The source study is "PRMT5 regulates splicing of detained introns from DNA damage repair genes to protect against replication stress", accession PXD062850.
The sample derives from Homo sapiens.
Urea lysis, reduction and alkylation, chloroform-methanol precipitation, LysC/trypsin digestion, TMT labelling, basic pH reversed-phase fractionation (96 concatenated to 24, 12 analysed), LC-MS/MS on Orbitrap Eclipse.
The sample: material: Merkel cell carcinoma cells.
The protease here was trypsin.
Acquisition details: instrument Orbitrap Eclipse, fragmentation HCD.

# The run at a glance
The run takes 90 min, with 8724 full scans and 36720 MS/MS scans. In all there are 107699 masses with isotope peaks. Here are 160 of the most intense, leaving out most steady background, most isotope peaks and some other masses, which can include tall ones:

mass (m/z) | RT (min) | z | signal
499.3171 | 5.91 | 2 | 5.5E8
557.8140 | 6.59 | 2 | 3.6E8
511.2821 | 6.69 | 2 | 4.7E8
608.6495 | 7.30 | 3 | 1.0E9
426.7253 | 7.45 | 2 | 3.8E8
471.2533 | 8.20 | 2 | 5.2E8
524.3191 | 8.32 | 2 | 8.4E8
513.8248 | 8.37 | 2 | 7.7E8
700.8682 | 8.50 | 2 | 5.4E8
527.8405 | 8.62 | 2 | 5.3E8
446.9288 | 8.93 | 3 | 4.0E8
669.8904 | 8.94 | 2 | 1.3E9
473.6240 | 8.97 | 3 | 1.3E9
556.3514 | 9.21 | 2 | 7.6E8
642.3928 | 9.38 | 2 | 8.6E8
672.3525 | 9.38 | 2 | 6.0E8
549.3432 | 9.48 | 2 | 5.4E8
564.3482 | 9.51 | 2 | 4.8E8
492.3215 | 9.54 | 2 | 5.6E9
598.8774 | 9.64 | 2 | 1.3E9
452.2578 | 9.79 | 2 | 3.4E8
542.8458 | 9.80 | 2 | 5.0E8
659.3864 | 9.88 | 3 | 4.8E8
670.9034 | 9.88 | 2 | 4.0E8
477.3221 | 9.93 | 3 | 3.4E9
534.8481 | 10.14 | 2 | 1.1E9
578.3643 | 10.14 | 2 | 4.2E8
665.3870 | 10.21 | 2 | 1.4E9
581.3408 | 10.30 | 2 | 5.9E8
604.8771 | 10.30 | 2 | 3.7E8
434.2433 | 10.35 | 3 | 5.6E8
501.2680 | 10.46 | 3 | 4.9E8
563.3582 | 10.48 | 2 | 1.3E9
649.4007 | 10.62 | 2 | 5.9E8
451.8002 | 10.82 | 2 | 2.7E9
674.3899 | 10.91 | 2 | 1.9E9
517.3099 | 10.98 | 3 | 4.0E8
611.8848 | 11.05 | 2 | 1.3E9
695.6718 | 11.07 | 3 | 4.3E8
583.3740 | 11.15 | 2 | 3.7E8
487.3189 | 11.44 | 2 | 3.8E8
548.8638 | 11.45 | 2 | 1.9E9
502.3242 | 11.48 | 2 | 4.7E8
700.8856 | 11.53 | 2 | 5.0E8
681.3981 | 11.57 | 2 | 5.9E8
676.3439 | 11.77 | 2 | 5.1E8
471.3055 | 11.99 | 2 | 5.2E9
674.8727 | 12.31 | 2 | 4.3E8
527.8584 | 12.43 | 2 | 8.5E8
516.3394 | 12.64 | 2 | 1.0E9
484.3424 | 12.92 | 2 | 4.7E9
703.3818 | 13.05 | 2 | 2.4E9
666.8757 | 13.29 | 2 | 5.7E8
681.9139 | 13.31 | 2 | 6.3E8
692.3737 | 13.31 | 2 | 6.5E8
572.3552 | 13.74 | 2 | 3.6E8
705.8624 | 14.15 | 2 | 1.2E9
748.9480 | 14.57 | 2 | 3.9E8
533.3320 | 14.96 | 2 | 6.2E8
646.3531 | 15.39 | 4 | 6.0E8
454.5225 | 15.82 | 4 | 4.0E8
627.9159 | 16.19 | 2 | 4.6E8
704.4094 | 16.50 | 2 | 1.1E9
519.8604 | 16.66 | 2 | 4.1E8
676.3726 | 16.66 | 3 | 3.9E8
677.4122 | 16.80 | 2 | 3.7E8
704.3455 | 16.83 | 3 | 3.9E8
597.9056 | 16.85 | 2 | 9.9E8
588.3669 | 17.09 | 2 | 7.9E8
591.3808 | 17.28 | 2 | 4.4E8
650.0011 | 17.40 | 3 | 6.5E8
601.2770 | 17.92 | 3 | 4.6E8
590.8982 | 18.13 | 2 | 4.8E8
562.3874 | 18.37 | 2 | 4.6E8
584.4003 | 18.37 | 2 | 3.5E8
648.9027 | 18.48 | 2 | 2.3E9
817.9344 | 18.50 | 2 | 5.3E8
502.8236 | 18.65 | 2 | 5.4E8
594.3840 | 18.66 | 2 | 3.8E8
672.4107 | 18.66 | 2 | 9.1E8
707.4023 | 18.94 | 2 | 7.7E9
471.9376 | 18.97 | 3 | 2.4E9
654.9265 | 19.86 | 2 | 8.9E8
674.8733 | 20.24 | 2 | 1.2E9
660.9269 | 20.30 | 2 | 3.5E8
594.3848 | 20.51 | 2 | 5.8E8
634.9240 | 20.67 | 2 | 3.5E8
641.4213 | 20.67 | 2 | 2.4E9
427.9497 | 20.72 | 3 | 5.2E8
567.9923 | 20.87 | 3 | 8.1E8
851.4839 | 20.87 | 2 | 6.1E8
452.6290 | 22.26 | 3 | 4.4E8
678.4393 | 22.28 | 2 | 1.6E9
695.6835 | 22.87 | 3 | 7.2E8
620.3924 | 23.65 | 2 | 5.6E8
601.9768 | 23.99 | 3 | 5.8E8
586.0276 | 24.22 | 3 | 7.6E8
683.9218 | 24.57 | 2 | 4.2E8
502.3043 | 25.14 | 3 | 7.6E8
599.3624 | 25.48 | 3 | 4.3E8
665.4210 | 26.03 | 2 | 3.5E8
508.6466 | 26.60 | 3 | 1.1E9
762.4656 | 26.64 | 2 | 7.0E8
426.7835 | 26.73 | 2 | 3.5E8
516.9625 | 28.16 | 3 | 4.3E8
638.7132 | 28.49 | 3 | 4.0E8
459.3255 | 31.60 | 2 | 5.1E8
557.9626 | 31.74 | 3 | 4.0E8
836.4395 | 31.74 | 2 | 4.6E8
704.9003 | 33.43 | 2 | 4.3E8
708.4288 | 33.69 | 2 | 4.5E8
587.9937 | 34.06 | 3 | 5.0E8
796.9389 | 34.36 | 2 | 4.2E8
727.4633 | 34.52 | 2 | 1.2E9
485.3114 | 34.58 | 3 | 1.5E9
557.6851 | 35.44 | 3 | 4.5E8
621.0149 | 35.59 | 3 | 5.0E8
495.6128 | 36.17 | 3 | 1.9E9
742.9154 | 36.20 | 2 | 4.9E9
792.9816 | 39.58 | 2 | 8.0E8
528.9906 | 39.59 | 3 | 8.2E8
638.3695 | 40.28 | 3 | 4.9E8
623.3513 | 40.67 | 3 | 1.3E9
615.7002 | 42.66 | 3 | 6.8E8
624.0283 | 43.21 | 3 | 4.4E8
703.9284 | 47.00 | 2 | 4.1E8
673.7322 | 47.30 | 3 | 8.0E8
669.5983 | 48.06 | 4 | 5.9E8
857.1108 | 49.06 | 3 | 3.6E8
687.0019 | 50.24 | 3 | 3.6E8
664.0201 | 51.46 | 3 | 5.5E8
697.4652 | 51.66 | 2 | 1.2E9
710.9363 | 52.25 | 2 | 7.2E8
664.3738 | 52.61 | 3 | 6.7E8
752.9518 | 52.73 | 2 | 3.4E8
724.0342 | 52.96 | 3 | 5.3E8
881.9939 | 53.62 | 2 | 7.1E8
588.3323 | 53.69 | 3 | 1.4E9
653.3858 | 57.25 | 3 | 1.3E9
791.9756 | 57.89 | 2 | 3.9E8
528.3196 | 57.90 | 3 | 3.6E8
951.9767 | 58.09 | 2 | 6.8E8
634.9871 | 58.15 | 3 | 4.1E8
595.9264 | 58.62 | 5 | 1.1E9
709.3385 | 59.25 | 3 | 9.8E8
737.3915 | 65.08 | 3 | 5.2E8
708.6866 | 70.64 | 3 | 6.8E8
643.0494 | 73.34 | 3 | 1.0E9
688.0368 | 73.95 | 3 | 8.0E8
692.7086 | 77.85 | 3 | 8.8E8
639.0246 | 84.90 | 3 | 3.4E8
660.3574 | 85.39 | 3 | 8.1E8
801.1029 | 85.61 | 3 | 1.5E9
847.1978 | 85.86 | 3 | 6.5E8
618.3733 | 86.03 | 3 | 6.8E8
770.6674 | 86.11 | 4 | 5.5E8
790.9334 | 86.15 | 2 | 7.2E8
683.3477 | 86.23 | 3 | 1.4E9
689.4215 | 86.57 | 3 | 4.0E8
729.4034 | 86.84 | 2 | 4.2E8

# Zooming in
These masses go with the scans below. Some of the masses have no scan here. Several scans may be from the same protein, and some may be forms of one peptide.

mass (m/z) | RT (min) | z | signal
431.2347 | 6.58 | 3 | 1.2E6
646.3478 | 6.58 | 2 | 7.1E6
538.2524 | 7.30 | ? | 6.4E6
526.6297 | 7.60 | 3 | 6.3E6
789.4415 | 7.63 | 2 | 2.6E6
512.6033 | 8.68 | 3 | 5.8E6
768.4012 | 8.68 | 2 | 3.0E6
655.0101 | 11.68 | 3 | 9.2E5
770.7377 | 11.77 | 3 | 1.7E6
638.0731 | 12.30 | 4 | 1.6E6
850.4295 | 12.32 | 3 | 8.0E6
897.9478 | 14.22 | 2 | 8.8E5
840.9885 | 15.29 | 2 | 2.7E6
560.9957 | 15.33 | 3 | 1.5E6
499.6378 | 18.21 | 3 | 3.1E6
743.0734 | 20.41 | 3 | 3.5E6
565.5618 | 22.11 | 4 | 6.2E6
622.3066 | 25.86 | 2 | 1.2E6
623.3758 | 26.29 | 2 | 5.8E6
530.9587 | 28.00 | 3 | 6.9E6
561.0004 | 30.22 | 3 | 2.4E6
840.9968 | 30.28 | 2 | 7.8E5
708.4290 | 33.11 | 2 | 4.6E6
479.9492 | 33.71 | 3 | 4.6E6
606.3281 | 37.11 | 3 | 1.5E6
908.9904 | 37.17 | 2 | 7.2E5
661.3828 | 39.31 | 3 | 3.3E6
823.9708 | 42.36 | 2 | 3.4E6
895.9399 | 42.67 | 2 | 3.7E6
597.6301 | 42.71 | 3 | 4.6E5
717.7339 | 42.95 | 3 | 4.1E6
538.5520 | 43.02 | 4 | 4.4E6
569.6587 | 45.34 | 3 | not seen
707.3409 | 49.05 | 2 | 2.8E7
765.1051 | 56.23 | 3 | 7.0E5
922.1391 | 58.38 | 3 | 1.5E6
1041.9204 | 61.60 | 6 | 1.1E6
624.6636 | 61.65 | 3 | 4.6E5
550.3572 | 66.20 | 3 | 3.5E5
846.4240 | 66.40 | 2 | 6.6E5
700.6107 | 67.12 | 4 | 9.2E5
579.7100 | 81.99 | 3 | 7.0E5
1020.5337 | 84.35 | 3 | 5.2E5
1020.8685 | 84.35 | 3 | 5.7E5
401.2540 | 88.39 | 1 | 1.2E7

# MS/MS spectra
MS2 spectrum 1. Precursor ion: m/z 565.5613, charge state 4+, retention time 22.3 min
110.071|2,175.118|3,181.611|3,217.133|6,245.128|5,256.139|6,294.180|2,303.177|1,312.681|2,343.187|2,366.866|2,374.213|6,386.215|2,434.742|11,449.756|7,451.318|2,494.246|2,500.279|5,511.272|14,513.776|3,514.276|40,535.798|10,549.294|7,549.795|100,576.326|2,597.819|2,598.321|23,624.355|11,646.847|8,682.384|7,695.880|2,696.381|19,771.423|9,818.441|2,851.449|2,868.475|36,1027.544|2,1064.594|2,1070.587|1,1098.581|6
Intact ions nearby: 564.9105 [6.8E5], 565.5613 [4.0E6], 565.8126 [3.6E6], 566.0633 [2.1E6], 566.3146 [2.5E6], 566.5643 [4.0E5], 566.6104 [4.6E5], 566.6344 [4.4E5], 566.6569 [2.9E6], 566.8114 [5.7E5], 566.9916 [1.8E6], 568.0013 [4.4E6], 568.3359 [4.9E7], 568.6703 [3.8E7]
Assignment: [TMTpro]-RPPENEAPPVPFLHAQR (prob. 0.99)
Fragment ions: 110.071 is immonium H, 175.118 is y_1, 217.133 is int(PF-CO), 245.128 is int(PF), 256.139 is y_4^2, 294.180 is int(PPV), 303.177 is y_2, 312.681 is y_5^2, 374.213 is y_3, 386.215 is y_6^2, 434.742 is y_7^2, 449.756 is b_5^2, 494.246 is y_4-NH3, 511.272 is y_4, 514.276 is b_6^2, 549.795 is b_7^2, 598.321 is b_8^2, 624.355 is y_5, 646.847 is b_9^2, 696.381 is b_10^2, 771.423 is y_6, 818.441 is b_12^2, 868.475 is y_7, 1027.544 is b_6, 1064.594 is y_9, 1070.587 is a_7, 1098.581 is b_7

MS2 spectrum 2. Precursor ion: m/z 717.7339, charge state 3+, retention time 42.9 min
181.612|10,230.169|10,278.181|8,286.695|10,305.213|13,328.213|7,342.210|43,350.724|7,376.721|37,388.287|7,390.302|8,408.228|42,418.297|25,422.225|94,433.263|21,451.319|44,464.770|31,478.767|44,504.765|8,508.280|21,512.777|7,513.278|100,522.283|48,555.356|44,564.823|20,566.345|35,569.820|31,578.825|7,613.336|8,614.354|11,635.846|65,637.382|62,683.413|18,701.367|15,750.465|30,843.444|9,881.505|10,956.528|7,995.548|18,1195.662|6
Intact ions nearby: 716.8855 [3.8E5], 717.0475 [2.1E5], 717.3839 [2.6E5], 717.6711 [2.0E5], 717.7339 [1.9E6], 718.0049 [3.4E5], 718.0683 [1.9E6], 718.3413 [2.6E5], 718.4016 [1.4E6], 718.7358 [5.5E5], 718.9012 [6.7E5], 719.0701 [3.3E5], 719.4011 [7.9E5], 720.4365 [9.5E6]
Assignment: [TMTpro]-IHQC[Carbamidomethyl]ISINMLADK[TMTpro] (prob. 0.99)
Fragment ions: 278.181 is b_2^2, 305.213 is cleaved tag, 342.210 is b_3^2, 390.302 is a_1, 418.297 is b_1, 422.225 is b_4^2, 451.319 is y_1, 478.767 is b_5^2, 513.278 is b_6-H2O^2, 522.283 is b_6^2, 555.356 is b_2, 566.345 is y_2, 569.820 is b_7-H2O^2, 578.825 is b_7^2, 635.846 is b_8^2, 637.382 is y_3, 683.413 is b_3, 701.367 is b_9^2, 750.465 is y_4, 843.444 is b_4, 881.505 is y_5, 956.528 is b_5, 995.548 is y_6, 1195.662 is y_8

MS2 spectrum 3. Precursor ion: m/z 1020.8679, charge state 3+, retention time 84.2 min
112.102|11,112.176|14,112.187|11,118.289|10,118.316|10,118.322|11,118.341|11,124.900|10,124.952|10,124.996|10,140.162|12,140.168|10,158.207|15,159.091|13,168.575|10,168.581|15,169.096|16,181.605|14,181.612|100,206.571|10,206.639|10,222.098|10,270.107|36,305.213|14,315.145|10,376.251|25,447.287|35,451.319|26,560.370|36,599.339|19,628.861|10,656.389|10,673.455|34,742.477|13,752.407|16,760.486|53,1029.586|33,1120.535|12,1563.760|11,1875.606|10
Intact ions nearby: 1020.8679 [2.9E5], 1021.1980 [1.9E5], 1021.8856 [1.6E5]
Assignment: [TMTpro]-AALLSPGDPAIWAGLMAAC[Carbamidomethyl]HADDK[TMTpro] at M+1 (prob. 0.90)
Fragment ions: 159.091 is immonium W, 169.096 is int(PA), 270.107 is int(PGD), 305.213 is cleaved tag, 315.145 is int(WAG), 376.251 is b_1, 447.287 is b_2, 451.319 is y_1, 560.370 is b_3, 673.455 is b_4, 742.477 is b_5-H2O, 752.407 is y_4, 760.486 is b_5, 1029.586 is b_8, 1120.535 is y_7, 1563.760 is y_12

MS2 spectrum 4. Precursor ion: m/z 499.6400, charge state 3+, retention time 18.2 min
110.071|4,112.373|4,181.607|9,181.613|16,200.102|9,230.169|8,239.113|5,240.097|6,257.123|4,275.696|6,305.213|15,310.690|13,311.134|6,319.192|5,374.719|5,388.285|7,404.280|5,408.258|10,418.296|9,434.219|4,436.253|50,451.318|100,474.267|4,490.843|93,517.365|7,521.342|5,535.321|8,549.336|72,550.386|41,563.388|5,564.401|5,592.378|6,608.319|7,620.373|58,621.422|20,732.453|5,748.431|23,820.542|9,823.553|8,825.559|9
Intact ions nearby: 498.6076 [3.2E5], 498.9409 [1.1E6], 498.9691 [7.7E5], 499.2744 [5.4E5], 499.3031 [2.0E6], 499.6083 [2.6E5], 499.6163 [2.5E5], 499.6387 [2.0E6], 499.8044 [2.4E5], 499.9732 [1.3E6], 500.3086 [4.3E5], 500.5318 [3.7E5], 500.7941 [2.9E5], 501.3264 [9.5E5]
Assignment: [TMTpro]-MLAQQAVK[TMTpro] (prob. 0.99)
Fragment ions: 200.102 is int(AQ), 257.123 is int(QQ), 275.696 is y_2^2, 305.213 is cleaved tag, 408.258 is a_1, 436.253 is b_1, 451.318 is y_1, 521.342 is a_2, 549.336 is b_2, 550.386 is y_2, 592.378 is a_3, 620.373 is b_3, 621.422 is y_3, 732.453 is y_4-NH3, 748.431 is b_4

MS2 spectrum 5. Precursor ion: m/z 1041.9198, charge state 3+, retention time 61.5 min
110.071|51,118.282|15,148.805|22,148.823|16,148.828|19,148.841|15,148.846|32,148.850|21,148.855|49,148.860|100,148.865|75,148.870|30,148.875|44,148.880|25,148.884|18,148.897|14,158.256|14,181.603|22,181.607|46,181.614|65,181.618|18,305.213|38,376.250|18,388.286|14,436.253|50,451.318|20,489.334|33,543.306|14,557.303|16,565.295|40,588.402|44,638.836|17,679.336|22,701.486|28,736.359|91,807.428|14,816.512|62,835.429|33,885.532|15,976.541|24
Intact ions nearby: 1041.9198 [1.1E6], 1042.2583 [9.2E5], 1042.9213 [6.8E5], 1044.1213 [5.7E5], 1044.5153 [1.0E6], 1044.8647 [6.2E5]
Assignment: no confident match

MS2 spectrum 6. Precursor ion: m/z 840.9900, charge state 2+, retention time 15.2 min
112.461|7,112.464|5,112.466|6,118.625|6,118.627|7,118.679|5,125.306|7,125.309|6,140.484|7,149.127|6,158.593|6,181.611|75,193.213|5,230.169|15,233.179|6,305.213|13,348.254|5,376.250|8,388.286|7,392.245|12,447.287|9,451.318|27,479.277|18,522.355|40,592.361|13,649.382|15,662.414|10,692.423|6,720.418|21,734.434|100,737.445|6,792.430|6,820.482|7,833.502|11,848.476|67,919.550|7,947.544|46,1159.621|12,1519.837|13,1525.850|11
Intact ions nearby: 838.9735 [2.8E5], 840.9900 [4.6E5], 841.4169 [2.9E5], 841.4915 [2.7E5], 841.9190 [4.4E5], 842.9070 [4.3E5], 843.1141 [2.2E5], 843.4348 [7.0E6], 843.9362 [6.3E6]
Assignment: [TMTpro]-SSLGAQVPDAK[TMTpro] (prob. 0.99)
Fragment ions: 305.213 is cleaved tag, 392.245 is b_1, 451.318 is y_1, 479.277 is b_2, 522.355 is y_2, 592.361 is b_3, 649.382 is b_4, 692.423 is a_5, 720.418 is b_5, 734.434 is y_4, 820.482 is a_6, 833.502 is y_5, 848.476 is b_6, 919.550 is a_7, 947.544 is b_7, 1159.621 is b_9

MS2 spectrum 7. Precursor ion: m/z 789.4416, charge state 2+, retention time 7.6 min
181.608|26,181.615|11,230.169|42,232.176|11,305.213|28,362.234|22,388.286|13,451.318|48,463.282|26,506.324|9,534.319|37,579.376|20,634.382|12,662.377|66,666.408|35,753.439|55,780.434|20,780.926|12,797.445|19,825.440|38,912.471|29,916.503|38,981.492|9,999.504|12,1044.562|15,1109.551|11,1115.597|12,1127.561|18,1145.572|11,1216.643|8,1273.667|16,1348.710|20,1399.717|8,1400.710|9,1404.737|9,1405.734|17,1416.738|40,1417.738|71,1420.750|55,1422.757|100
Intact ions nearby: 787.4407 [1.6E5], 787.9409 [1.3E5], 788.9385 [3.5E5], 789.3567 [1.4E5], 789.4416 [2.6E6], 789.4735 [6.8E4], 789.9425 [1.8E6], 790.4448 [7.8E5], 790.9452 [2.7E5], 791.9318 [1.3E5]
Assignment: [TMTpro]-GTAQYSSQK[TMTpro] (prob. 0.99)
Fragment ions: 305.213 is cleaved tag, 362.234 is b_1, 451.318 is y_1, 463.282 is b_2, 506.324 is a_3, 534.319 is b_3, 579.376 is y_2, 634.382 is a_4, 662.377 is b_4, 666.408 is y_3, 753.439 is y_4, 780.434 is prec-H2O^2, 780.926 is prec-NH3^2, 797.445 is a_5, 825.440 is b_5, 912.471 is b_6, 916.503 is y_5, 981.492 is b_7-H2O, 999.504 is b_7, 1044.562 is y_6, 1109.551 is b_8-H2O, 1115.597 is y_7, 1127.561 is b_8, 1216.643 is y_8

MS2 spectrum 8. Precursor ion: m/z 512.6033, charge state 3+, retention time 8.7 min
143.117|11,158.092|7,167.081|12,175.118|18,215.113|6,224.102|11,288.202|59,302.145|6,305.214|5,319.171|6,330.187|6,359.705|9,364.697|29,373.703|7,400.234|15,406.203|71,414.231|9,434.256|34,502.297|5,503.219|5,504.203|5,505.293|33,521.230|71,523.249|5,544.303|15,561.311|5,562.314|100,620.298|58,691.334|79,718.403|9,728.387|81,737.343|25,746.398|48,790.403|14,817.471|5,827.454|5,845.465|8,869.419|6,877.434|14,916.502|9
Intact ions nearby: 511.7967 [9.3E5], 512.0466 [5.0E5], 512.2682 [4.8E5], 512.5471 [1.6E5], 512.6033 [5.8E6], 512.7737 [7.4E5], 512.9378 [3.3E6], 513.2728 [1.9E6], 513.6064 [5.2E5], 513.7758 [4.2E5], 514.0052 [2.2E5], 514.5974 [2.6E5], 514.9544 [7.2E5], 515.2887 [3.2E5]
Assignment: [TMTpro]-EAGPSVAVDSSGR (prob. 0.99)
Fragment ions: 158.092 is y_1-NH3, 175.118 is y_1, 215.113 is y_2-NH3, 302.145 is y_3-NH3, 305.214 is cleaved tag, 319.171 is y_3, 406.203 is y_4, 434.256 is b_1, 503.219 is y_5-H2O, 504.203 is y_5-NH3, 505.293 is b_2, 521.230 is y_5, 544.303 is b_3-H2O, 562.314 is b_3, 620.298 is y_6, 691.334 is y_7, 718.403 is a_5, 728.387 is b_5-H2O, 746.398 is b_5, 790.403 is y_8, 817.471 is a_6, 827.454 is b_6-H2O, 845.465 is b_6, 877.434 is y_9, 916.502 is b_7

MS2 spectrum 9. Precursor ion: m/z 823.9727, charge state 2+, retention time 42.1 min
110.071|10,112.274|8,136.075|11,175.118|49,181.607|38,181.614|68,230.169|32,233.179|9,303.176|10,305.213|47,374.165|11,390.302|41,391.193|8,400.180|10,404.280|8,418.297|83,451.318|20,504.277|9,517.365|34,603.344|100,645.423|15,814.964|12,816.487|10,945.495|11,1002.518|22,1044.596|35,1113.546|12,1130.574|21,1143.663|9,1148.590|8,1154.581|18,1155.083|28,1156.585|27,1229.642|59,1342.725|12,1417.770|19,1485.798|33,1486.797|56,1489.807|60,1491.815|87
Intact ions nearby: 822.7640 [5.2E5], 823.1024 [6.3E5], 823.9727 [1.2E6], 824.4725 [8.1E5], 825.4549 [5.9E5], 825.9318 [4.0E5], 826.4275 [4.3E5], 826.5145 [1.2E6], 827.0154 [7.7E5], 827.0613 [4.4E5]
Assignment: [TMTpro]-LVQGGGLDVLSER (prob. 0.99)
Fragment ions: 175.118 is y_1, 305.213 is cleaved tag, 374.165 is y_3-NH3, 390.302 is a_1, 391.193 is y_3, 418.297 is b_1, 504.277 is y_4, 517.365 is b_2, 603.344 is y_5, 645.423 is b_3, 814.964 is prec-H2O^2, 816.487 is b_6, 945.495 is y_9, 1002.518 is y_10, 1044.596 is b_8, 1113.546 is y_11-NH3, 1130.574 is y_11, 1143.663 is b_9, 1229.642 is y_12

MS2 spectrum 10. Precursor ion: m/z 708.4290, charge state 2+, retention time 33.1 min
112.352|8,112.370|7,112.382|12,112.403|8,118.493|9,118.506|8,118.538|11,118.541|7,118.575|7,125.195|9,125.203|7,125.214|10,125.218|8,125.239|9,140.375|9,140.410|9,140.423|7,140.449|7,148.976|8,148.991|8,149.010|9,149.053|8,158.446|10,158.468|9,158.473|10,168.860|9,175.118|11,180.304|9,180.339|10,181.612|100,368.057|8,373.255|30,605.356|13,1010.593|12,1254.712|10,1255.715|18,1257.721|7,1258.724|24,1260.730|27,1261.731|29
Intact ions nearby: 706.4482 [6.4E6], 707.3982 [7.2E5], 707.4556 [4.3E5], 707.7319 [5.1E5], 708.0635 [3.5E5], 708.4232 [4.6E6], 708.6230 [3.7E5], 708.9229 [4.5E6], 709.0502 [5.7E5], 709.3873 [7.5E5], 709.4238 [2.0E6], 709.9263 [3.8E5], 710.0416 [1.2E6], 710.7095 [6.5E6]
Assignment: [TMTpro]-TGAAPIIDVVR (prob. 0.90)
Fragment ions: 175.118 is y_1, 373.255 is y_3, 605.356 is b_4, 1010.593 is y_10

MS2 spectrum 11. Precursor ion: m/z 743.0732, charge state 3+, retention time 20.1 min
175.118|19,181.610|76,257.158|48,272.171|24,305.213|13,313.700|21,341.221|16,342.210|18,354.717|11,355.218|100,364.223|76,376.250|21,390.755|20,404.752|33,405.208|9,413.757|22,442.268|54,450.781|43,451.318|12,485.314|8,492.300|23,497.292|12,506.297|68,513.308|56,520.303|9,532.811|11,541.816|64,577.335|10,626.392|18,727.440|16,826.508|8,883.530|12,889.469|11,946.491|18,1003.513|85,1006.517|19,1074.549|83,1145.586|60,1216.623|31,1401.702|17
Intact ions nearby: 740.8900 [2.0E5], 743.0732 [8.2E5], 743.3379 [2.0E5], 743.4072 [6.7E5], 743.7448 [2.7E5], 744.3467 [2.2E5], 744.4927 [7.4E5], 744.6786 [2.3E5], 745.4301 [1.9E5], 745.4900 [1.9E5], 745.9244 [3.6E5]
Assignment: [TMTpro]-AHLTVGQAAAGGSGNLLTER (prob. 0.99)
Fragment ions: 175.118 is y_1, 257.158 is b_2^2, 305.213 is cleaved tag, 313.700 is b_3^2, 355.218 is b_4-H2O^2, 364.223 is b_4^2, 376.250 is b_1, 404.752 is b_5-H2O^2, 405.208 is y_3, 413.757 is b_5^2, 442.268 is b_6^2, 485.314 is a_2, 497.292 is b_7-H2O^2, 506.297 is b_7^2, 513.308 is b_2, 532.811 is b_8-H2O^2, 541.816 is b_8^2, 577.335 is b_9^2, 626.392 is b_3, 727.440 is b_4, 826.508 is b_5, 883.530 is b_6, 889.469 is y_8, 946.491 is y_9, 1003.513 is y_10, 1074.549 is y_11, 1145.586 is y_12, 1216.623 is y_13, 1401.702 is y_15

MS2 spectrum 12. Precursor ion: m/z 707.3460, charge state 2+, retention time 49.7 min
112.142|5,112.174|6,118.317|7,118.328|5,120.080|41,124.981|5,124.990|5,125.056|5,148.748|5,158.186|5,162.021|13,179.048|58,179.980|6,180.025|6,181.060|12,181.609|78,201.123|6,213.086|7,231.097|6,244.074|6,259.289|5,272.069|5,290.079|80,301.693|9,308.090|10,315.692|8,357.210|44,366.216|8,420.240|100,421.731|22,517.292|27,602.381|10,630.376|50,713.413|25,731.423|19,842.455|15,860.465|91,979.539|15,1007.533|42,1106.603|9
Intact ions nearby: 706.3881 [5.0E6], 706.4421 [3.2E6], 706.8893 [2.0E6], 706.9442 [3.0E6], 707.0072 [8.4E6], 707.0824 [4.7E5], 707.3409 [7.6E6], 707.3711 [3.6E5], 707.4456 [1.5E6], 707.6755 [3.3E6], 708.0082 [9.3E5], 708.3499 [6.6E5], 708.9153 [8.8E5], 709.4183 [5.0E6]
Assignment: [TMTpro]-DPITEFVEC[Carbamidomethyl] (prob. 0.99)
Fragment ions: 120.080 is immonium F, 179.048 is y_1, 213.086 is int(TE-H2O), 231.097 is int(TE), 290.079 is y_2-H2O, 308.090 is y_2, 420.240 is b_1, 517.292 is b_2, 602.381 is a_3, 630.376 is b_3, 713.413 is b_4-H2O, 731.423 is b_4, 842.455 is b_5-H2O, 860.465 is b_5, 979.539 is a_6, 1007.533 is b_6, 1106.603 is b_7

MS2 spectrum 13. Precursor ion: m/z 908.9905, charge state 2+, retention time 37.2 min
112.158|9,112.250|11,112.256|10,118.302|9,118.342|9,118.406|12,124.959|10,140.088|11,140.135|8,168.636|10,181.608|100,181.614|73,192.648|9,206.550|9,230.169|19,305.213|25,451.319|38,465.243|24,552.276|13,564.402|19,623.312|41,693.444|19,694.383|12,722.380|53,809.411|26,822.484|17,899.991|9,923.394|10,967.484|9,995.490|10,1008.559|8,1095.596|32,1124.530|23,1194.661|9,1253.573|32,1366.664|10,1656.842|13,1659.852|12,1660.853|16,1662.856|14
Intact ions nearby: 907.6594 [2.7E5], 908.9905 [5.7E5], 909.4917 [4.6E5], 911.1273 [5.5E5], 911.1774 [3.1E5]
Assignment: [TMTpro]-C[Carbamidomethyl]SAVSWEELK[TMTpro] (prob. 0.99)
Fragment ions: 305.213 is cleaved tag, 451.319 is y_1, 465.243 is b_1, 552.276 is b_2, 564.402 is y_2, 623.312 is b_3, 693.444 is y_3, 694.383 is a_4, 722.380 is b_4, 809.411 is b_5, 822.484 is y_4, 899.991 is prec-H2O^2, 995.490 is b_6, 1008.559 is y_5, 1095.596 is y_6, 1124.530 is b_7, 1194.661 is y_7, 1253.573 is b_8, 1366.664 is b_9

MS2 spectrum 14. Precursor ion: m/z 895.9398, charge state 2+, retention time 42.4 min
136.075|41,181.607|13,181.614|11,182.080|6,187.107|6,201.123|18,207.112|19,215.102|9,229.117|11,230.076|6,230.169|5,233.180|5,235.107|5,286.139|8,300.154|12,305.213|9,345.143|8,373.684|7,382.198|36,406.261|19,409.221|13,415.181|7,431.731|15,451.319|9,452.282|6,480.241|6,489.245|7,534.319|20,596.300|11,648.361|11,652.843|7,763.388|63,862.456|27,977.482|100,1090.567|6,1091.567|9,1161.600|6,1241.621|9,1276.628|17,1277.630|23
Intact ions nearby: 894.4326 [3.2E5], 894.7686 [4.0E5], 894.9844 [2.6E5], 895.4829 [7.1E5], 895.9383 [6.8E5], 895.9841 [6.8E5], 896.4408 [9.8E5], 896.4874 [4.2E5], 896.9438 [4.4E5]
Assignment: [TMTpro]-TQNDVDIADVAYY (prob. 0.99)
Fragment ions: 136.075 is immonium Y, 182.080 is y_1, 187.107 is int(DV-CO), 201.123 is int(DI-CO), 207.112 is int(AY-CO), 215.102 is int(DV), 229.117 is int(DI), 230.076 is int(ND), 235.107 is int(AY), 286.139 is int(ADV), 300.154 is int(DIA), 305.213 is cleaved tag, 345.143 is y_2, 406.261 is b_1, 415.181 is int(DIAD), 534.319 is b_2, 648.361 is b_3, 763.388 is b_4, 862.456 is b_5, 977.482 is b_6, 1090.567 is b_7, 1161.600 is b_8, 1276.628 is b_9, 1277.630 is b_9+i

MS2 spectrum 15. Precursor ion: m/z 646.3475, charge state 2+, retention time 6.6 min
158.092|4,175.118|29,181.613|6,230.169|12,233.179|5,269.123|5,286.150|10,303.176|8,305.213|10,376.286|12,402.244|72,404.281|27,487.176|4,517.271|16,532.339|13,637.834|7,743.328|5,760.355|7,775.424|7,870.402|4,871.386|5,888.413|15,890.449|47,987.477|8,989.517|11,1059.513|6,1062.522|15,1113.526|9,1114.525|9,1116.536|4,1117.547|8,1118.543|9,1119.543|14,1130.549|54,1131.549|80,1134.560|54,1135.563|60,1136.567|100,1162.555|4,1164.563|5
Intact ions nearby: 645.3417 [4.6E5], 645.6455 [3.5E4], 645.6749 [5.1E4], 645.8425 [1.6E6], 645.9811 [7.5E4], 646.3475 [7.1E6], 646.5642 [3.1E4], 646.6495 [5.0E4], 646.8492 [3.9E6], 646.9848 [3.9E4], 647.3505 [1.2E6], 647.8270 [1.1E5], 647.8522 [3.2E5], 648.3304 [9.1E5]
Assignment: [TMTpro]-VQNEDVQR (prob. 0.99)
Fragment ions: 158.092 is y_1-NH3, 175.118 is y_1, 286.150 is y_2-NH3, 303.176 is y_2, 305.213 is cleaved tag, 376.286 is a_1, 402.244 is y_3, 404.281 is b_1, 487.176 is int(QNED), 517.271 is y_4, 532.339 is b_2, 637.834 is prec-NH3^2, 743.328 is y_6-NH3, 760.355 is y_6, 775.424 is b_4, 870.402 is y_7-H2O, 871.386 is y_7-NH3, 888.413 is y_7, 890.449 is b_5, 989.517 is b_6

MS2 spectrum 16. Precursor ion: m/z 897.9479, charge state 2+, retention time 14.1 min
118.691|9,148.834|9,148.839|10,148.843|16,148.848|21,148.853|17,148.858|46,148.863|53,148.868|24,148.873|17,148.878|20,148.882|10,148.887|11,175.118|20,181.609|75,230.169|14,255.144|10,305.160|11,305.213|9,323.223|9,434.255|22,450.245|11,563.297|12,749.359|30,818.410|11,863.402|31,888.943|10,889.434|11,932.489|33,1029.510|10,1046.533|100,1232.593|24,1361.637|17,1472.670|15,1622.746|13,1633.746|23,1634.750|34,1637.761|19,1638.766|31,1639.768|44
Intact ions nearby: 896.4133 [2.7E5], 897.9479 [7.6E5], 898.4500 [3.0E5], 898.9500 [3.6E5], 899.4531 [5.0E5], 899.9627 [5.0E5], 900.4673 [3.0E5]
Assignment: [TMTpro]-EEADNPNTGIGAFR (prob. 0.99)
Fragment ions: 175.118 is y_1, 305.160 is y_2-NH3, 305.213 is cleaved tag, 434.255 is b_1, 450.245 is y_4, 563.297 is b_2, 749.359 is b_4, 818.410 is y_8-NH3, 863.402 is b_5, 888.943 is prec-H2O^2, 889.434 is prec-NH3^2, 932.489 is y_9, 1029.510 is y_10-NH3, 1046.533 is y_10, 1361.637 is y_13

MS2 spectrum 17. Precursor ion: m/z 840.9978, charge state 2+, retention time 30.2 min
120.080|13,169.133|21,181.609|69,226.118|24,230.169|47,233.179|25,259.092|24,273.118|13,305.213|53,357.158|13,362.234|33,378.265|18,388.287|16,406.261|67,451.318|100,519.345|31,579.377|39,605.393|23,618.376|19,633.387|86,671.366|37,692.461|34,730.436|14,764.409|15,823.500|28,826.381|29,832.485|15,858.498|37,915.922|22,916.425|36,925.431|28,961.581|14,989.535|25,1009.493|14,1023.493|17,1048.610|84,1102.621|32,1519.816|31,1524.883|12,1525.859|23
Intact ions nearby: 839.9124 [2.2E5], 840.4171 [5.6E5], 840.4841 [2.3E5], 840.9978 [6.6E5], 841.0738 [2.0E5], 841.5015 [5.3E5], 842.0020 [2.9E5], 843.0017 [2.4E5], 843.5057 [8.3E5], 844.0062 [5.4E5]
Assignment: [TMTpro]-TLNPQMLQK[TMTpro] (prob. 0.99)
Fragment ions: 226.118 is int(PQ), 305.213 is cleaved tag, 357.158 is int(PQM), 378.265 is a_1, 406.261 is b_1, 451.318 is y_1, 519.345 is b_2, 579.377 is y_2, 605.393 is a_3, 633.387 is b_3, 692.461 is y_3, 730.436 is b_4, 823.500 is y_4, 832.485 is prec-NH3^2, 858.498 is b_5, 989.535 is b_6, 1048.610 is y_6, 1102.621 is b_7

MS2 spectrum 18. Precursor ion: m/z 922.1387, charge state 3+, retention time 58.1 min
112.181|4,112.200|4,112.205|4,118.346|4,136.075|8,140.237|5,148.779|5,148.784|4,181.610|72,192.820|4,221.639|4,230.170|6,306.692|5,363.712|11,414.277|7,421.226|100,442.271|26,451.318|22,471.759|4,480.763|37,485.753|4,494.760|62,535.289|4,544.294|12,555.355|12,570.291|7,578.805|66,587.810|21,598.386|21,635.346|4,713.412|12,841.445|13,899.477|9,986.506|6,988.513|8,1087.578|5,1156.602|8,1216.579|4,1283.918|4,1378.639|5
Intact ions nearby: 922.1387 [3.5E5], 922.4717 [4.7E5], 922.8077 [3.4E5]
Assignment: [TMTpro]-HLGNDFVSIVYNDSGEDFK[TMTpro] (prob. 0.99)
Fragment ions: 136.075 is immonium Y, 221.639 is b_1^2, 306.692 is b_3^2, 363.712 is b_4^2, 414.277 is a_1, 421.226 is b_5^2, 442.271 is b_1, 451.318 is y_1, 485.753 is b_6-H2O^2, 494.760 is b_6^2, 535.289 is b_7-H2O^2, 544.294 is b_7^2, 555.355 is b_2, 578.805 is b_8-H2O^2, 587.810 is b_8^2, 598.386 is y_2, 635.346 is b_9-H2O^2, 713.412 is y_3, 841.445 is b_5, 899.477 is y_5, 986.506 is y_6, 988.513 is b_6, 1087.578 is b_7, 1156.602 is b_8-H2O, 1378.639 is y_9

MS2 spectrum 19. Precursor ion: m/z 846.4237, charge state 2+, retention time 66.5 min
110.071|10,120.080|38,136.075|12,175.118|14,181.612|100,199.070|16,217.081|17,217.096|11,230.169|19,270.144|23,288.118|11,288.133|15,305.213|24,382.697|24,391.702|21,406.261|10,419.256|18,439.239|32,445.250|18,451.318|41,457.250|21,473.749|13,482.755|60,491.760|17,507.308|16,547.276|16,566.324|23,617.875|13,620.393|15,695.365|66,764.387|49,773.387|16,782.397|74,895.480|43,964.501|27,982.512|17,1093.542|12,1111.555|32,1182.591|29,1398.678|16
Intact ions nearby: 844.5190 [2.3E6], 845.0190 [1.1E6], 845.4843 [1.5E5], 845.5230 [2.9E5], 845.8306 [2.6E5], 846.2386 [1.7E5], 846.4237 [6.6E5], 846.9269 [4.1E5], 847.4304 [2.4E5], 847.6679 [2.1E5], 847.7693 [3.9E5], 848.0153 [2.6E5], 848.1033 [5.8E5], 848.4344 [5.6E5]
Assignment: [TMTpro]-NFESLSEAFSVAS (prob. 0.99)
Fragment ions: 120.080 is immonium F, 199.070 is int(ES-H2O), 217.081 is int(ES), 288.118 is int(SEA), 305.213 is cleaved tag, 419.256 is b_1, 566.324 is b_2, 695.365 is b_3, 764.387 is b_4-H2O, 782.397 is b_4, 895.480 is b_5, 964.501 is b_6-H2O, 982.512 is b_6, 1093.542 is b_7-H2O, 1111.555 is b_7, 1182.591 is b_8, 1398.678 is b_10-H2O

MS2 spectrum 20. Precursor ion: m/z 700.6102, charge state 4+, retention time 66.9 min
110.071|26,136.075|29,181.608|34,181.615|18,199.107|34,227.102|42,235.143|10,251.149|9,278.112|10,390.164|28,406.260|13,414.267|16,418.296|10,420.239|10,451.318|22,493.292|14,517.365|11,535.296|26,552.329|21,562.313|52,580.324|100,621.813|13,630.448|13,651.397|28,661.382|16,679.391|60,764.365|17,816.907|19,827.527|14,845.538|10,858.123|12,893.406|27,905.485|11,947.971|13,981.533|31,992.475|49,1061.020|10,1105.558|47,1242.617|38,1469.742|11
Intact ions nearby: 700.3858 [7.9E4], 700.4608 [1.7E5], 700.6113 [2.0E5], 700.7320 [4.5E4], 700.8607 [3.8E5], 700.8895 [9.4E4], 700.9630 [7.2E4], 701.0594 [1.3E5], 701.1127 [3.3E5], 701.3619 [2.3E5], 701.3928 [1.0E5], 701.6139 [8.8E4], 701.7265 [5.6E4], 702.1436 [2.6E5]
Assignment: [TMTpro]-TSSVPEYVYNLHLVENDFVGGR (prob. 0.99)
Fragment ions: 110.071 is immonium H, 136.075 is immonium Y, 199.107 is int(PE-CO), 227.102 is int(PE), 251.149 is int(LH), 278.112 is int(YN), 390.164 is int(PEY), 406.260 is b_1, 493.292 is b_2, 535.296 is y_5, 552.329 is a_3, 562.313 is b_3-H2O, 580.324 is b_3, 621.813 is y_11^2, 651.397 is a_4, 661.382 is b_4-H2O, 679.391 is b_4, 764.365 is y_7, 816.907 is y_14^2, 893.406 is y_8, 905.485 is b_6, 947.971 is y_16^2, 992.475 is y_9, 1061.020 is y_18^2, 1105.558 is y_10, 1242.617 is y_11, 1469.742 is y_13

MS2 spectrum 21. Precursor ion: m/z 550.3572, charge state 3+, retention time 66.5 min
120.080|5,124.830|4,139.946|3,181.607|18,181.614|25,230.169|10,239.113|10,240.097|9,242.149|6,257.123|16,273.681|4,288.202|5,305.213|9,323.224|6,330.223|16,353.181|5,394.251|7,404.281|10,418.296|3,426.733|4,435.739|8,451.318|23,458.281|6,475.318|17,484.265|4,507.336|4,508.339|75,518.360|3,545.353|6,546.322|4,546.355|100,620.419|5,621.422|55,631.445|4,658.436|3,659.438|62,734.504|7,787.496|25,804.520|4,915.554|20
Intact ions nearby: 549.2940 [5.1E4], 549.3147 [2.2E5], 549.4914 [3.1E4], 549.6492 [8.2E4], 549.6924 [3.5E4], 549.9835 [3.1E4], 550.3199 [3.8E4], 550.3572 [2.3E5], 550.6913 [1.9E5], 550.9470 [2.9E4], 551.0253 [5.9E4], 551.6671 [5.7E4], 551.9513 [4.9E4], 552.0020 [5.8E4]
Assignment: [TMTpro]-VAAIQQILGK[TMTpro] (prob. 0.99)
Fragment ions: 242.149 is int(IQ), 257.123 is int(QQ), 305.213 is cleaved tag, 404.281 is b_1, 451.318 is y_1, 475.318 is b_2, 508.339 is y_2, 518.360 is a_3, 546.355 is b_3, 621.422 is y_3, 631.445 is a_4, 659.438 is b_4, 734.504 is y_4, 787.496 is b_5, 915.554 is b_6

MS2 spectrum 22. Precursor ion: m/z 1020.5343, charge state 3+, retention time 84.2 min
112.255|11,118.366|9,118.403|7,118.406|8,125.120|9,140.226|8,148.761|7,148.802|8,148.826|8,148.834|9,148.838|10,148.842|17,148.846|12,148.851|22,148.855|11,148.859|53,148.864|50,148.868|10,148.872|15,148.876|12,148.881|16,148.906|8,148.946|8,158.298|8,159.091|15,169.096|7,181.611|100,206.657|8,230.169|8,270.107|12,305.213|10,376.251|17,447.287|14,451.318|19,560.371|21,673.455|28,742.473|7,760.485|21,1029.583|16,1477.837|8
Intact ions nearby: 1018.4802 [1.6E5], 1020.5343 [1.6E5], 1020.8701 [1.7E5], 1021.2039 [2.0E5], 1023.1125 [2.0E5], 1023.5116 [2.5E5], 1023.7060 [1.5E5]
Assignment: [TMTpro]-AALLSPGDPAIWAGLMAAC[Carbamidomethyl]HADDK[TMTpro] (prob. 0.90)
Fragment ions: 159.091 is immonium W, 270.107 is int(PGD), 305.213 is cleaved tag, 376.251 is b_1, 447.287 is b_2, 451.318 is y_1, 560.371 is b_3, 673.455 is b_4, 742.473 is b_5-H2O, 760.485 is b_5, 1029.583 is b_8

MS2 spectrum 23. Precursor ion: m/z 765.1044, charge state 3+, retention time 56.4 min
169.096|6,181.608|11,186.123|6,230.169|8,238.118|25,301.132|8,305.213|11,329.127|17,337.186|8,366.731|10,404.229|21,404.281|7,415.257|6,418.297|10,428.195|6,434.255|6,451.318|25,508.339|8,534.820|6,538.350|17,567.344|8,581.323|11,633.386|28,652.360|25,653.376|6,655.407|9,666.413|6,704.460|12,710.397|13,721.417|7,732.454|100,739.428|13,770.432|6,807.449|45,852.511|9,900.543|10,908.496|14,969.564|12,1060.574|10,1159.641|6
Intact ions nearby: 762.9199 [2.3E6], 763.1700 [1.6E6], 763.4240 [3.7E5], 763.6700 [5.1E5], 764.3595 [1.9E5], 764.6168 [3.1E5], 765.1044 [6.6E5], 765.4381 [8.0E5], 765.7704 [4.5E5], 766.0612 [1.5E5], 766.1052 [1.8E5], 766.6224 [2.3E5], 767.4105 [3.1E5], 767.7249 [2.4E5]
Assignment: [TMTpro]-LTNVPAC[Carbamidomethyl]VLITPGDSK[TMTpro] (prob. 0.99)
Fragment ions: 169.096 is int(PA), 305.213 is cleaved tag, 329.127 is int(PAC[Carbamidomethyl]), 404.229 is y_5^2, 418.297 is b_1, 428.195 is int(VPAC[Carbamidomethyl]), 451.318 is y_1, 538.350 is y_2, 633.386 is b_3, 653.376 is y_3, 704.460 is a_4, 710.397 is y_4, 732.454 is b_4, 807.449 is y_5, 900.543 is b_6, 908.496 is y_6, 1060.574 is b_7, 1159.641 is b_8

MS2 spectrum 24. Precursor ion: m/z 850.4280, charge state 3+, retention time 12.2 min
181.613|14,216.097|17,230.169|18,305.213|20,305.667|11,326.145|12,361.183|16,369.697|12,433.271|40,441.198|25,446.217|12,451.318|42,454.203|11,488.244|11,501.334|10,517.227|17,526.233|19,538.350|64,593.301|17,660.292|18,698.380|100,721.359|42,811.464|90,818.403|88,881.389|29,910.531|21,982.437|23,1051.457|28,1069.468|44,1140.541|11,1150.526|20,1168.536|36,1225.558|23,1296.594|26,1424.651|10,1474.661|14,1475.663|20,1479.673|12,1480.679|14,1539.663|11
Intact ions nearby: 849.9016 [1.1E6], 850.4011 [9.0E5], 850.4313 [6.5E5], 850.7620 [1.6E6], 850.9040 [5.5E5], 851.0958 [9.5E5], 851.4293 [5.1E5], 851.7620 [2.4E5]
Assignment: [TMTpro]-QC[Carbamidomethyl]QC[Carbamidomethyl]TSVGAQNTVIC[Carbamidomethyl]SK[TMTpro] (prob. 0.99)
Fragment ions: 216.097 is int(NT), 305.213 is cleaved tag, 433.271 is b_1, 451.318 is y_1, 538.350 is y_2, 593.301 is b_2, 698.380 is y_3, 721.359 is b_3, 811.464 is y_4, 881.389 is b_4, 910.531 is y_5, 982.437 is b_5, 1051.457 is b_6-H2O, 1069.468 is b_6, 1140.541 is a_7, 1150.526 is b_7-H2O, 1168.536 is b_7, 1225.558 is b_8, 1296.594 is b_9, 1424.651 is b_10

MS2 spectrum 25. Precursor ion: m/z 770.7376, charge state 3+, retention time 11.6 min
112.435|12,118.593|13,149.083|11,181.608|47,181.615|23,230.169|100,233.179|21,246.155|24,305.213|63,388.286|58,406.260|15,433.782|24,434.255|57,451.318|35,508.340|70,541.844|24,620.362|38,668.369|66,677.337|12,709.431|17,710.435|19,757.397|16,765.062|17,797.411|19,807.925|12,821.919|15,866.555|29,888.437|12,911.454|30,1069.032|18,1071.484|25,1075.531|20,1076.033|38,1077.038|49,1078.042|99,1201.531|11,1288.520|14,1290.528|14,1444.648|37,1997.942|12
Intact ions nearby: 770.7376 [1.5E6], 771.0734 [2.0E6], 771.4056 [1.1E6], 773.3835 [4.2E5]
Assignment: [TMTpro]-EK[TMTpro]PFEC[Carbamidomethyl]NEC[Carbamidomethyl]GK[TMTpro] (prob. 0.99)
Fragment ions: 305.213 is cleaved tag, 406.260 is a_1, 433.782 is b_2^2, 434.255 is b_1, 451.318 is y_1, 508.340 is y_2, 620.362 is b_5^2, 668.369 is y_3, 757.397 is b_7^2, 765.062 is prec-NH3^3, 797.411 is y_4, 821.919 is b_8^2, 866.555 is b_2, 911.454 is y_5, 1071.484 is y_6, 1444.648 is y_9

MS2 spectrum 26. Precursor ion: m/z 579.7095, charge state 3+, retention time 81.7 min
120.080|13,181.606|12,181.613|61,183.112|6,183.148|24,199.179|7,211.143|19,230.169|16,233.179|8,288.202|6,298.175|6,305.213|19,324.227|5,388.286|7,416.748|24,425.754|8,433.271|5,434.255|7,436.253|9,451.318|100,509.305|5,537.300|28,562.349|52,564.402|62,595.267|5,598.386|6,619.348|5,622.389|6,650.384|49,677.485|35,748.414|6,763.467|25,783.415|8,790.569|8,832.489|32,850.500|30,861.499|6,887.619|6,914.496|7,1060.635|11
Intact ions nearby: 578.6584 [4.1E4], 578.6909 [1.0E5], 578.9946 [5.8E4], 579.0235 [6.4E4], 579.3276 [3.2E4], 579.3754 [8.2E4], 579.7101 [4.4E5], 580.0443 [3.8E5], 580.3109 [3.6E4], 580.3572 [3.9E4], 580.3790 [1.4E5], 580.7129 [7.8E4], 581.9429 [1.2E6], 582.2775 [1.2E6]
Assignment: [TMTpro]-MTLISPIILK[TMTpro] (prob. 0.99)
Fragment ions: 183.148 is int(PI-CO), 211.143 is int(PI), 298.175 is int(ISP), 305.213 is cleaved tag, 324.227 is int(PII), 436.253 is b_1, 451.318 is y_1, 509.305 is a_2, 537.300 is b_2, 564.402 is y_2, 622.389 is a_3, 650.384 is b_3, 677.485 is y_3, 763.467 is b_4, 790.569 is y_4, 832.489 is b_5-H2O, 850.500 is b_5, 887.619 is y_5, 1060.635 is b_7

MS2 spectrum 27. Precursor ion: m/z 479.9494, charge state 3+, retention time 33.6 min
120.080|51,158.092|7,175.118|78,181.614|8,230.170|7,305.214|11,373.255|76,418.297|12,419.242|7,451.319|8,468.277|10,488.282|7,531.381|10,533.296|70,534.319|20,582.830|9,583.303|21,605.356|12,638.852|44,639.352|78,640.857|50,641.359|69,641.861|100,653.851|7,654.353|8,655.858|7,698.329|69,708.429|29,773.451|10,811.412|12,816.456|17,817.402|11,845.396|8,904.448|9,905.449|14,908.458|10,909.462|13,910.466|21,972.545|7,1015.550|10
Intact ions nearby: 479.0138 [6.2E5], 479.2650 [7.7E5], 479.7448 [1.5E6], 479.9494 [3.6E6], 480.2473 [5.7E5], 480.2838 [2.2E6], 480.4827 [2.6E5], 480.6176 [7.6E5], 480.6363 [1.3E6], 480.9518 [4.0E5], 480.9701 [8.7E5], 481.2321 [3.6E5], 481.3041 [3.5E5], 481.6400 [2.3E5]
Against scan 10, the neutral mass is about 21.98 Da heavier. The peaks in common include that scan's b_4, y_1 and y_3.
Assignment: [TMTpro]-TGAAPIIDVVR with a sodium ion in place of a proton (+21.982 Da) (unlocalised) (prob. 0.90)
Fragment ions: 158.092 is y_1-NH3, 175.118 is y_1, 305.214 is cleaved tag, 373.255 is y_3, 488.282 is y_9^2, 534.319 is b_3, 605.356 is b_4, 816.456 is y_7-NH3, 1015.550 is y_10-NH3

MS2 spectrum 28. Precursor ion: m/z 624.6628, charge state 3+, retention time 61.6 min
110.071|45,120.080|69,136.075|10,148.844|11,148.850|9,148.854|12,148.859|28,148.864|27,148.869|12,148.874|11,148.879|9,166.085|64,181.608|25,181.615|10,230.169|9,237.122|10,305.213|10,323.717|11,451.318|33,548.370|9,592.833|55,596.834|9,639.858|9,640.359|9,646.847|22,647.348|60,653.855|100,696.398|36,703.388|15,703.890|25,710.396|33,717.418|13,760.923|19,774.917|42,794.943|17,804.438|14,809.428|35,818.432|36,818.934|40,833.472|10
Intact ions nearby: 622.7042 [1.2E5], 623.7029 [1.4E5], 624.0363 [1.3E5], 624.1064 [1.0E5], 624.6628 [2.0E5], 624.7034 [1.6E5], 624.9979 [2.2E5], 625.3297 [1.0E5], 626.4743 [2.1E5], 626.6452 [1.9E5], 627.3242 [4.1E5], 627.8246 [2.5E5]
Assignment: [TMTpro]-ASLDRPFTNLESAF (prob. 0.80); alternatively none of these (prob. 0.20)
Fragment ions: 120.080 is immonium F, 166.085 is y_1, 237.122 is y_2, 305.213 is cleaved tag, 548.370 is a_3, 596.834 is b_8^2, 653.855 is b_9^2, 710.396 is b_10^2, 774.917 is b_11^2, 809.428 is b_12-H2O^2, 818.432 is b_12^2, 818.934 is b_12^2+i

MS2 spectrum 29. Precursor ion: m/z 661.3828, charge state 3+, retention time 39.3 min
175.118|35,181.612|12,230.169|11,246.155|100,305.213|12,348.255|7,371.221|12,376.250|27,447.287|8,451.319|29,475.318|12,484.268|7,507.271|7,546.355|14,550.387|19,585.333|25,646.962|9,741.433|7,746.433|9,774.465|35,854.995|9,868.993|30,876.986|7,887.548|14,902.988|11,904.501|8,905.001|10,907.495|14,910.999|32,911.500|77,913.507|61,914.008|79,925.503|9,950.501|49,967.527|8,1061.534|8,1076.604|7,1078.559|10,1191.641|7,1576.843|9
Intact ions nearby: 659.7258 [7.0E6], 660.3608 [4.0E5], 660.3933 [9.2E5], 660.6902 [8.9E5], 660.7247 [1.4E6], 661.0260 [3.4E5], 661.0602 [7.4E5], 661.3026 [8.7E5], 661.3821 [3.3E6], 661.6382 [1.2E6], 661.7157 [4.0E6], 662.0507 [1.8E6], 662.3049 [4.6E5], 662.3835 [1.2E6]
Assignment: [TMTpro]-AVADLLQPERPLEAR (prob. 0.99)
Fragment ions: 175.118 is y_1, 246.155 is y_2, 305.213 is cleaved tag, 348.255 is a_1, 371.221 is y_6^2, 376.250 is b_1, 475.318 is b_2, 484.268 is y_8^2, 546.355 is b_3, 585.333 is y_5, 741.433 is y_6, 774.465 is b_5, 868.993 is b_13^2, 887.548 is b_6, 950.501 is y_8-NH3, 967.527 is y_8, 1078.559 is y_9-NH3, 1191.641 is y_10-NH3

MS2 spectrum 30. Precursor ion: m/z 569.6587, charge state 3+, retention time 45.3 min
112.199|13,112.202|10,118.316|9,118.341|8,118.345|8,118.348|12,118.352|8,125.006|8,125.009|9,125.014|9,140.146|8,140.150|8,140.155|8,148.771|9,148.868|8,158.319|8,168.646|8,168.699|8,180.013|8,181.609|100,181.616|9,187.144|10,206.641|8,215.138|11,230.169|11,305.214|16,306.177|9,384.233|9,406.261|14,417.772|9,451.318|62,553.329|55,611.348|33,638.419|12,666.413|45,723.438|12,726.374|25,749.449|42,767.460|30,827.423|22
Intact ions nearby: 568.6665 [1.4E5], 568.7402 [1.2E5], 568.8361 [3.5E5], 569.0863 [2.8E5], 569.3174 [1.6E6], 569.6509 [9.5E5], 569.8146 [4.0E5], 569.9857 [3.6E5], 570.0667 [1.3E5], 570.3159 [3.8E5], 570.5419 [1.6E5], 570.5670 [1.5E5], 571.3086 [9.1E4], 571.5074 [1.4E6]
Assignment: [TMTpro]-TFLTLTDC[Carbamidomethyl]K[TMTpro] (prob. 0.99)
Fragment ions: 187.144 is int(LT-CO), 215.138 is int(LT), 305.214 is cleaved tag, 306.177 is y_2^2, 406.261 is b_1, 451.318 is y_1, 553.329 is b_2, 611.348 is y_2, 638.419 is a_3, 666.413 is b_3, 726.374 is y_3, 749.449 is b_4-H2O, 767.460 is b_4, 827.423 is y_4

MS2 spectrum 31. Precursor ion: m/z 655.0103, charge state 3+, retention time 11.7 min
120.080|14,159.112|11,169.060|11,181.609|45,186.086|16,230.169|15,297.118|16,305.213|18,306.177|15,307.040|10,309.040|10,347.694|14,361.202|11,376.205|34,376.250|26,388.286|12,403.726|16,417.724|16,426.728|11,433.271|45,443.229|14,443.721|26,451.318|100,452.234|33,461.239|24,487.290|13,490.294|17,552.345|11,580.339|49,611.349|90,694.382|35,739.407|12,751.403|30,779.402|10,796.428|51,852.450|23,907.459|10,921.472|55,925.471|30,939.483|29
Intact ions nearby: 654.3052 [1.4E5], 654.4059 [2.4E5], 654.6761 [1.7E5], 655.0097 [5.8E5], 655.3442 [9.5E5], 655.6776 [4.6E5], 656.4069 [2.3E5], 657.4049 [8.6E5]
Assignment: [TMTpro]-AGFNGTSVEGQC[Carbamidomethyl]K[TMTpro] (prob. 0.99)
Fragment ions: 120.080 is immonium F, 186.086 is int(GQ), 305.213 is cleaved tag, 306.177 is y_2^2, 376.250 is b_1, 433.271 is b_2, 451.318 is y_1, 552.345 is a_3, 580.339 is b_3, 611.349 is y_2, 694.382 is b_4, 739.407 is y_3, 751.403 is b_5, 779.402 is y_4-NH3, 796.428 is y_4, 852.450 is b_6, 907.459 is y_5-H2O, 921.472 is b_7-H2O, 925.471 is y_5, 939.483 is b_7

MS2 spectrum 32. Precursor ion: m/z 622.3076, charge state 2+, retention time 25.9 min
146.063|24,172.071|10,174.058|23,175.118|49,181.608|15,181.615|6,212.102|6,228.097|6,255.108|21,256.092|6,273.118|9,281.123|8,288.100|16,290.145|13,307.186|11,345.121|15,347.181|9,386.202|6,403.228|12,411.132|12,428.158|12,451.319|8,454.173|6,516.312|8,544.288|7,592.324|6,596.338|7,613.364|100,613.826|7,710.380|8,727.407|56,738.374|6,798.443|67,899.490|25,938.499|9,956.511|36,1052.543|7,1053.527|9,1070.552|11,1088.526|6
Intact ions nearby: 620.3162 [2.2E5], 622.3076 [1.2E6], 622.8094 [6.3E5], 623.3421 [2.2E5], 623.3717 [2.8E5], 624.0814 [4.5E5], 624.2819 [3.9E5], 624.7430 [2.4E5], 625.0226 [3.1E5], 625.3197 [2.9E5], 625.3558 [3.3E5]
Assignment: [Acetyl]-MNGTANPLLDR (prob. 0.99)
Fragment ions: 146.063 is a_1, 172.071 is int(NG), 174.058 is b_1, 175.118 is y_1, 212.102 is int(NP), 273.118 is y_2-NH3, 288.100 is b_2, 290.145 is y_2, 307.186 is y_5^2, 345.121 is b_3, 386.202 is y_3-NH3, 403.228 is y_3, 428.158 is b_4-H2O, 516.312 is y_4, 596.338 is y_5-NH3, 613.364 is y_5, 710.380 is y_6-NH3, 727.407 is y_6, 798.443 is y_7, 899.490 is y_8, 938.499 is y_9-H2O, 956.511 is y_9, 1052.543 is y_10-H2O, 1053.527 is y_10-NH3, 1070.552 is y_10

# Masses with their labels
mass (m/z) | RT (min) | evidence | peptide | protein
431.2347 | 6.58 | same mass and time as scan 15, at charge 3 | [TMTpro]-VQNEDVQR | PKP2
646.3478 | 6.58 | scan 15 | [TMTpro]-VQNEDVQR | PKP2
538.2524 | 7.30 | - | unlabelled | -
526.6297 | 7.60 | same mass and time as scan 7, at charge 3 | [TMTpro]-GTAQYSSQK[TMTpro] | PKP2
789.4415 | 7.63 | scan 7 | [TMTpro]-GTAQYSSQK[TMTpro] | PKP2
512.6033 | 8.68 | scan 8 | [TMTpro]-EAGPSVAVDSSGR | PKP2
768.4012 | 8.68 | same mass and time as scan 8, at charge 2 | [TMTpro]-EAGPSVAVDSSGR | PKP2
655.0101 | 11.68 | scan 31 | [TMTpro]-AGFNGTSVEGQC[Carbamidomethyl]K[TMTpro] | MAP3K4
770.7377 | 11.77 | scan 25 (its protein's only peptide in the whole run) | [TMTpro]-EK[TMTpro]PFEC[Carbamidomethyl]NEC[Carbamidomethyl]GK[TMTpro] | ZNF146 (or a close relative) (rests on one peptide)
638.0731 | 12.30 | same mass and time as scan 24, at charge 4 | [TMTpro]-QC[Carbamidomethyl]QC[Carbamidomethyl]TSVGAQNTVIC[Carbamidomethyl]SK[TMTpro] | EPCAM
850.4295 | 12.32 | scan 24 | [TMTpro]-QC[Carbamidomethyl]QC[Carbamidomethyl]TSVGAQNTVIC[Carbamidomethyl]SK[TMTpro] | EPCAM
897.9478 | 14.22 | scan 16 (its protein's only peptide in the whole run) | [TMTpro]-EEADNPNTGIGAFR | LIX1L (rests on one peptide)
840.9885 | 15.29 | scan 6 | [TMTpro]-SSLGAQVPDAK[TMTpro] | RPN2
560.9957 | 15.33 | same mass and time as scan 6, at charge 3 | [TMTpro]-SSLGAQVPDAK[TMTpro] | RPN2
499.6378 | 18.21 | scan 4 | [TMTpro]-MLAQQAVK[TMTpro] | RPN2
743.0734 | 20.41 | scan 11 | [TMTpro]-AHLTVGQAAAGGSGNLLTER | PKP2
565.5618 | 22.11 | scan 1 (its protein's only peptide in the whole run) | [TMTpro]-RPPENEAPPVPFLHAQR | PIGT (rests on one peptide)
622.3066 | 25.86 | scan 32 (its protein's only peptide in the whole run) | [Acetyl]-MNGTANPLLDR | EAF1 (rests on one peptide)
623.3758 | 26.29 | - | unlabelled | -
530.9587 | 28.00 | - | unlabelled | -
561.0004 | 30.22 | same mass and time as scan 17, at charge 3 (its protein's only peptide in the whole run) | [TMTpro]-TLNPQMLQK[TMTpro] | SDAD1 (rests on one peptide)
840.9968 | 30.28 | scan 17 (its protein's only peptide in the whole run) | [TMTpro]-TLNPQMLQK[TMTpro] | SDAD1 (rests on one peptide)
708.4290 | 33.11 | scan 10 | [TMTpro]-TGAAPIIDVVR | RPL27A
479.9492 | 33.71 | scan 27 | [TMTpro]-TGAAPIIDVVR, carrying a sodium ion in place of a proton (+21.982 Da) at an undetermined site | RPL27A
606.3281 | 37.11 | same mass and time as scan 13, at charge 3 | [TMTpro]-C[Carbamidomethyl]SAVSWEELK[TMTpro] | MAP3K4
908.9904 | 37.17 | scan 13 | [TMTpro]-C[Carbamidomethyl]SAVSWEELK[TMTpro] | MAP3K4
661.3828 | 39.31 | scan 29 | [TMTpro]-AVADLLQPERPLEAR | TSC2
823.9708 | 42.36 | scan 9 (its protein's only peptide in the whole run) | [TMTpro]-LVQGGGLDVLSER | NCOA1 (rests on one peptide)
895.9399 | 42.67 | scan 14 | [TMTpro]-TQNDVDIADVAYY | EPCAM
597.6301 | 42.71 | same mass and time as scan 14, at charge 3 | [TMTpro]-TQNDVDIADVAYY | EPCAM
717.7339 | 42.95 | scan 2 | [TMTpro]-IHQC[Carbamidomethyl]ISINMLADK[TMTpro] | EIF3E
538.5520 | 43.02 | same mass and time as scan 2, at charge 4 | [TMTpro]-IHQC[Carbamidomethyl]ISINMLADK[TMTpro] | EIF3E
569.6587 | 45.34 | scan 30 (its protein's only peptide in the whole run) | [TMTpro]-TFLTLTDC[Carbamidomethyl]K[TMTpro] | ZBTB5 (rests on one peptide)
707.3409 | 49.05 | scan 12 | [TMTpro]-DPITEFVEC[Carbamidomethyl] | EIF3E
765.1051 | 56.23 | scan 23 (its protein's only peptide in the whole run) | [TMTpro]-LTNVPAC[Carbamidomethyl]VLITPGDSK[TMTpro] | PRR11 (rests on one peptide)
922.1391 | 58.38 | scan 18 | [TMTpro]-HLGNDFVSIVYNDSGEDFK[TMTpro] | TSC2
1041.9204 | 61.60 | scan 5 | unlabelled | -
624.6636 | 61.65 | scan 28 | [TMTpro]-ASLDRPFTNLESAF (uncertain) | RPN2, if the peptide is right
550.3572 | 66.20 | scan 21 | [TMTpro]-VAAIQQILGK[TMTpro] | SKIC3
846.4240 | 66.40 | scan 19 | [TMTpro]-NFESLSEAFSVAS | RPN2
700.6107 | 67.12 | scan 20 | [TMTpro]-TSSVPEYVYNLHLVENDFVGGR | PKP2
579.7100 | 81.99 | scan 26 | [TMTpro]-MTLISPIILK[TMTpro] | KDM4B
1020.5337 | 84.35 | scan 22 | [TMTpro]-AALLSPGDPAIWAGLMAAC[Carbamidomethyl]HADDK[TMTpro] | SKIC3
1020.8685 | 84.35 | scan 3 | [TMTpro]-AALLSPGDPAIWAGLMAAC[Carbamidomethyl]HADDK[TMTpro] at M+1 | SKIC3
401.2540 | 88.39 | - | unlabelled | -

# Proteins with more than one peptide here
- Scans 2 and 12: 2 peptides of Eukaryotic translation initiation factor 3 subunit E (EIF3E, P60228). These scans cover residues 290-298 and 347-359 of its 445 residues.
- Scans 3, 21 and 22: 2 peptides of Superkiller complex protein 3 (SKIC3, Q6PGP7). These scans cover residues 638-647 and 1262-1285 of its 1564 residues.
- Scans 4, 6 and 19: 3 peptides of Dolichyl-diphosphooligosaccharide--protein glycosyltransferase subunit 2 (RPN2, P04844). These scans cover residues 59-69, 245-257 and 620-627 of its 631 residues. Scan 28 may belong here too.
- Scans 7, 8, 11, 15 and 20: 5 peptides of Plakophilin-2 (PKP2, Q99959). These scans cover residues 80-101, 126-134, 303-315, 317-336 and 406-413 of its 881 residues.
- Scans 13 and 31: 2 peptides of Mitogen-activated protein kinase kinase kinase 4 (MAP3K4, Q9Y6R4). These scans cover residues 315-327 and 596-605 of its 1608 residues.
- Scans 14 and 24: 2 peptides of Epithelial cell adhesion molecule (EPCAM, P16422). These scans cover residues 45-61 and 203-215 of its 314 residues.
- Scans 18 and 29: 2 peptides of Tuberin (TSC2, P49815). These scans cover residues 84-98 and 1640-1658 of its 1807 residues.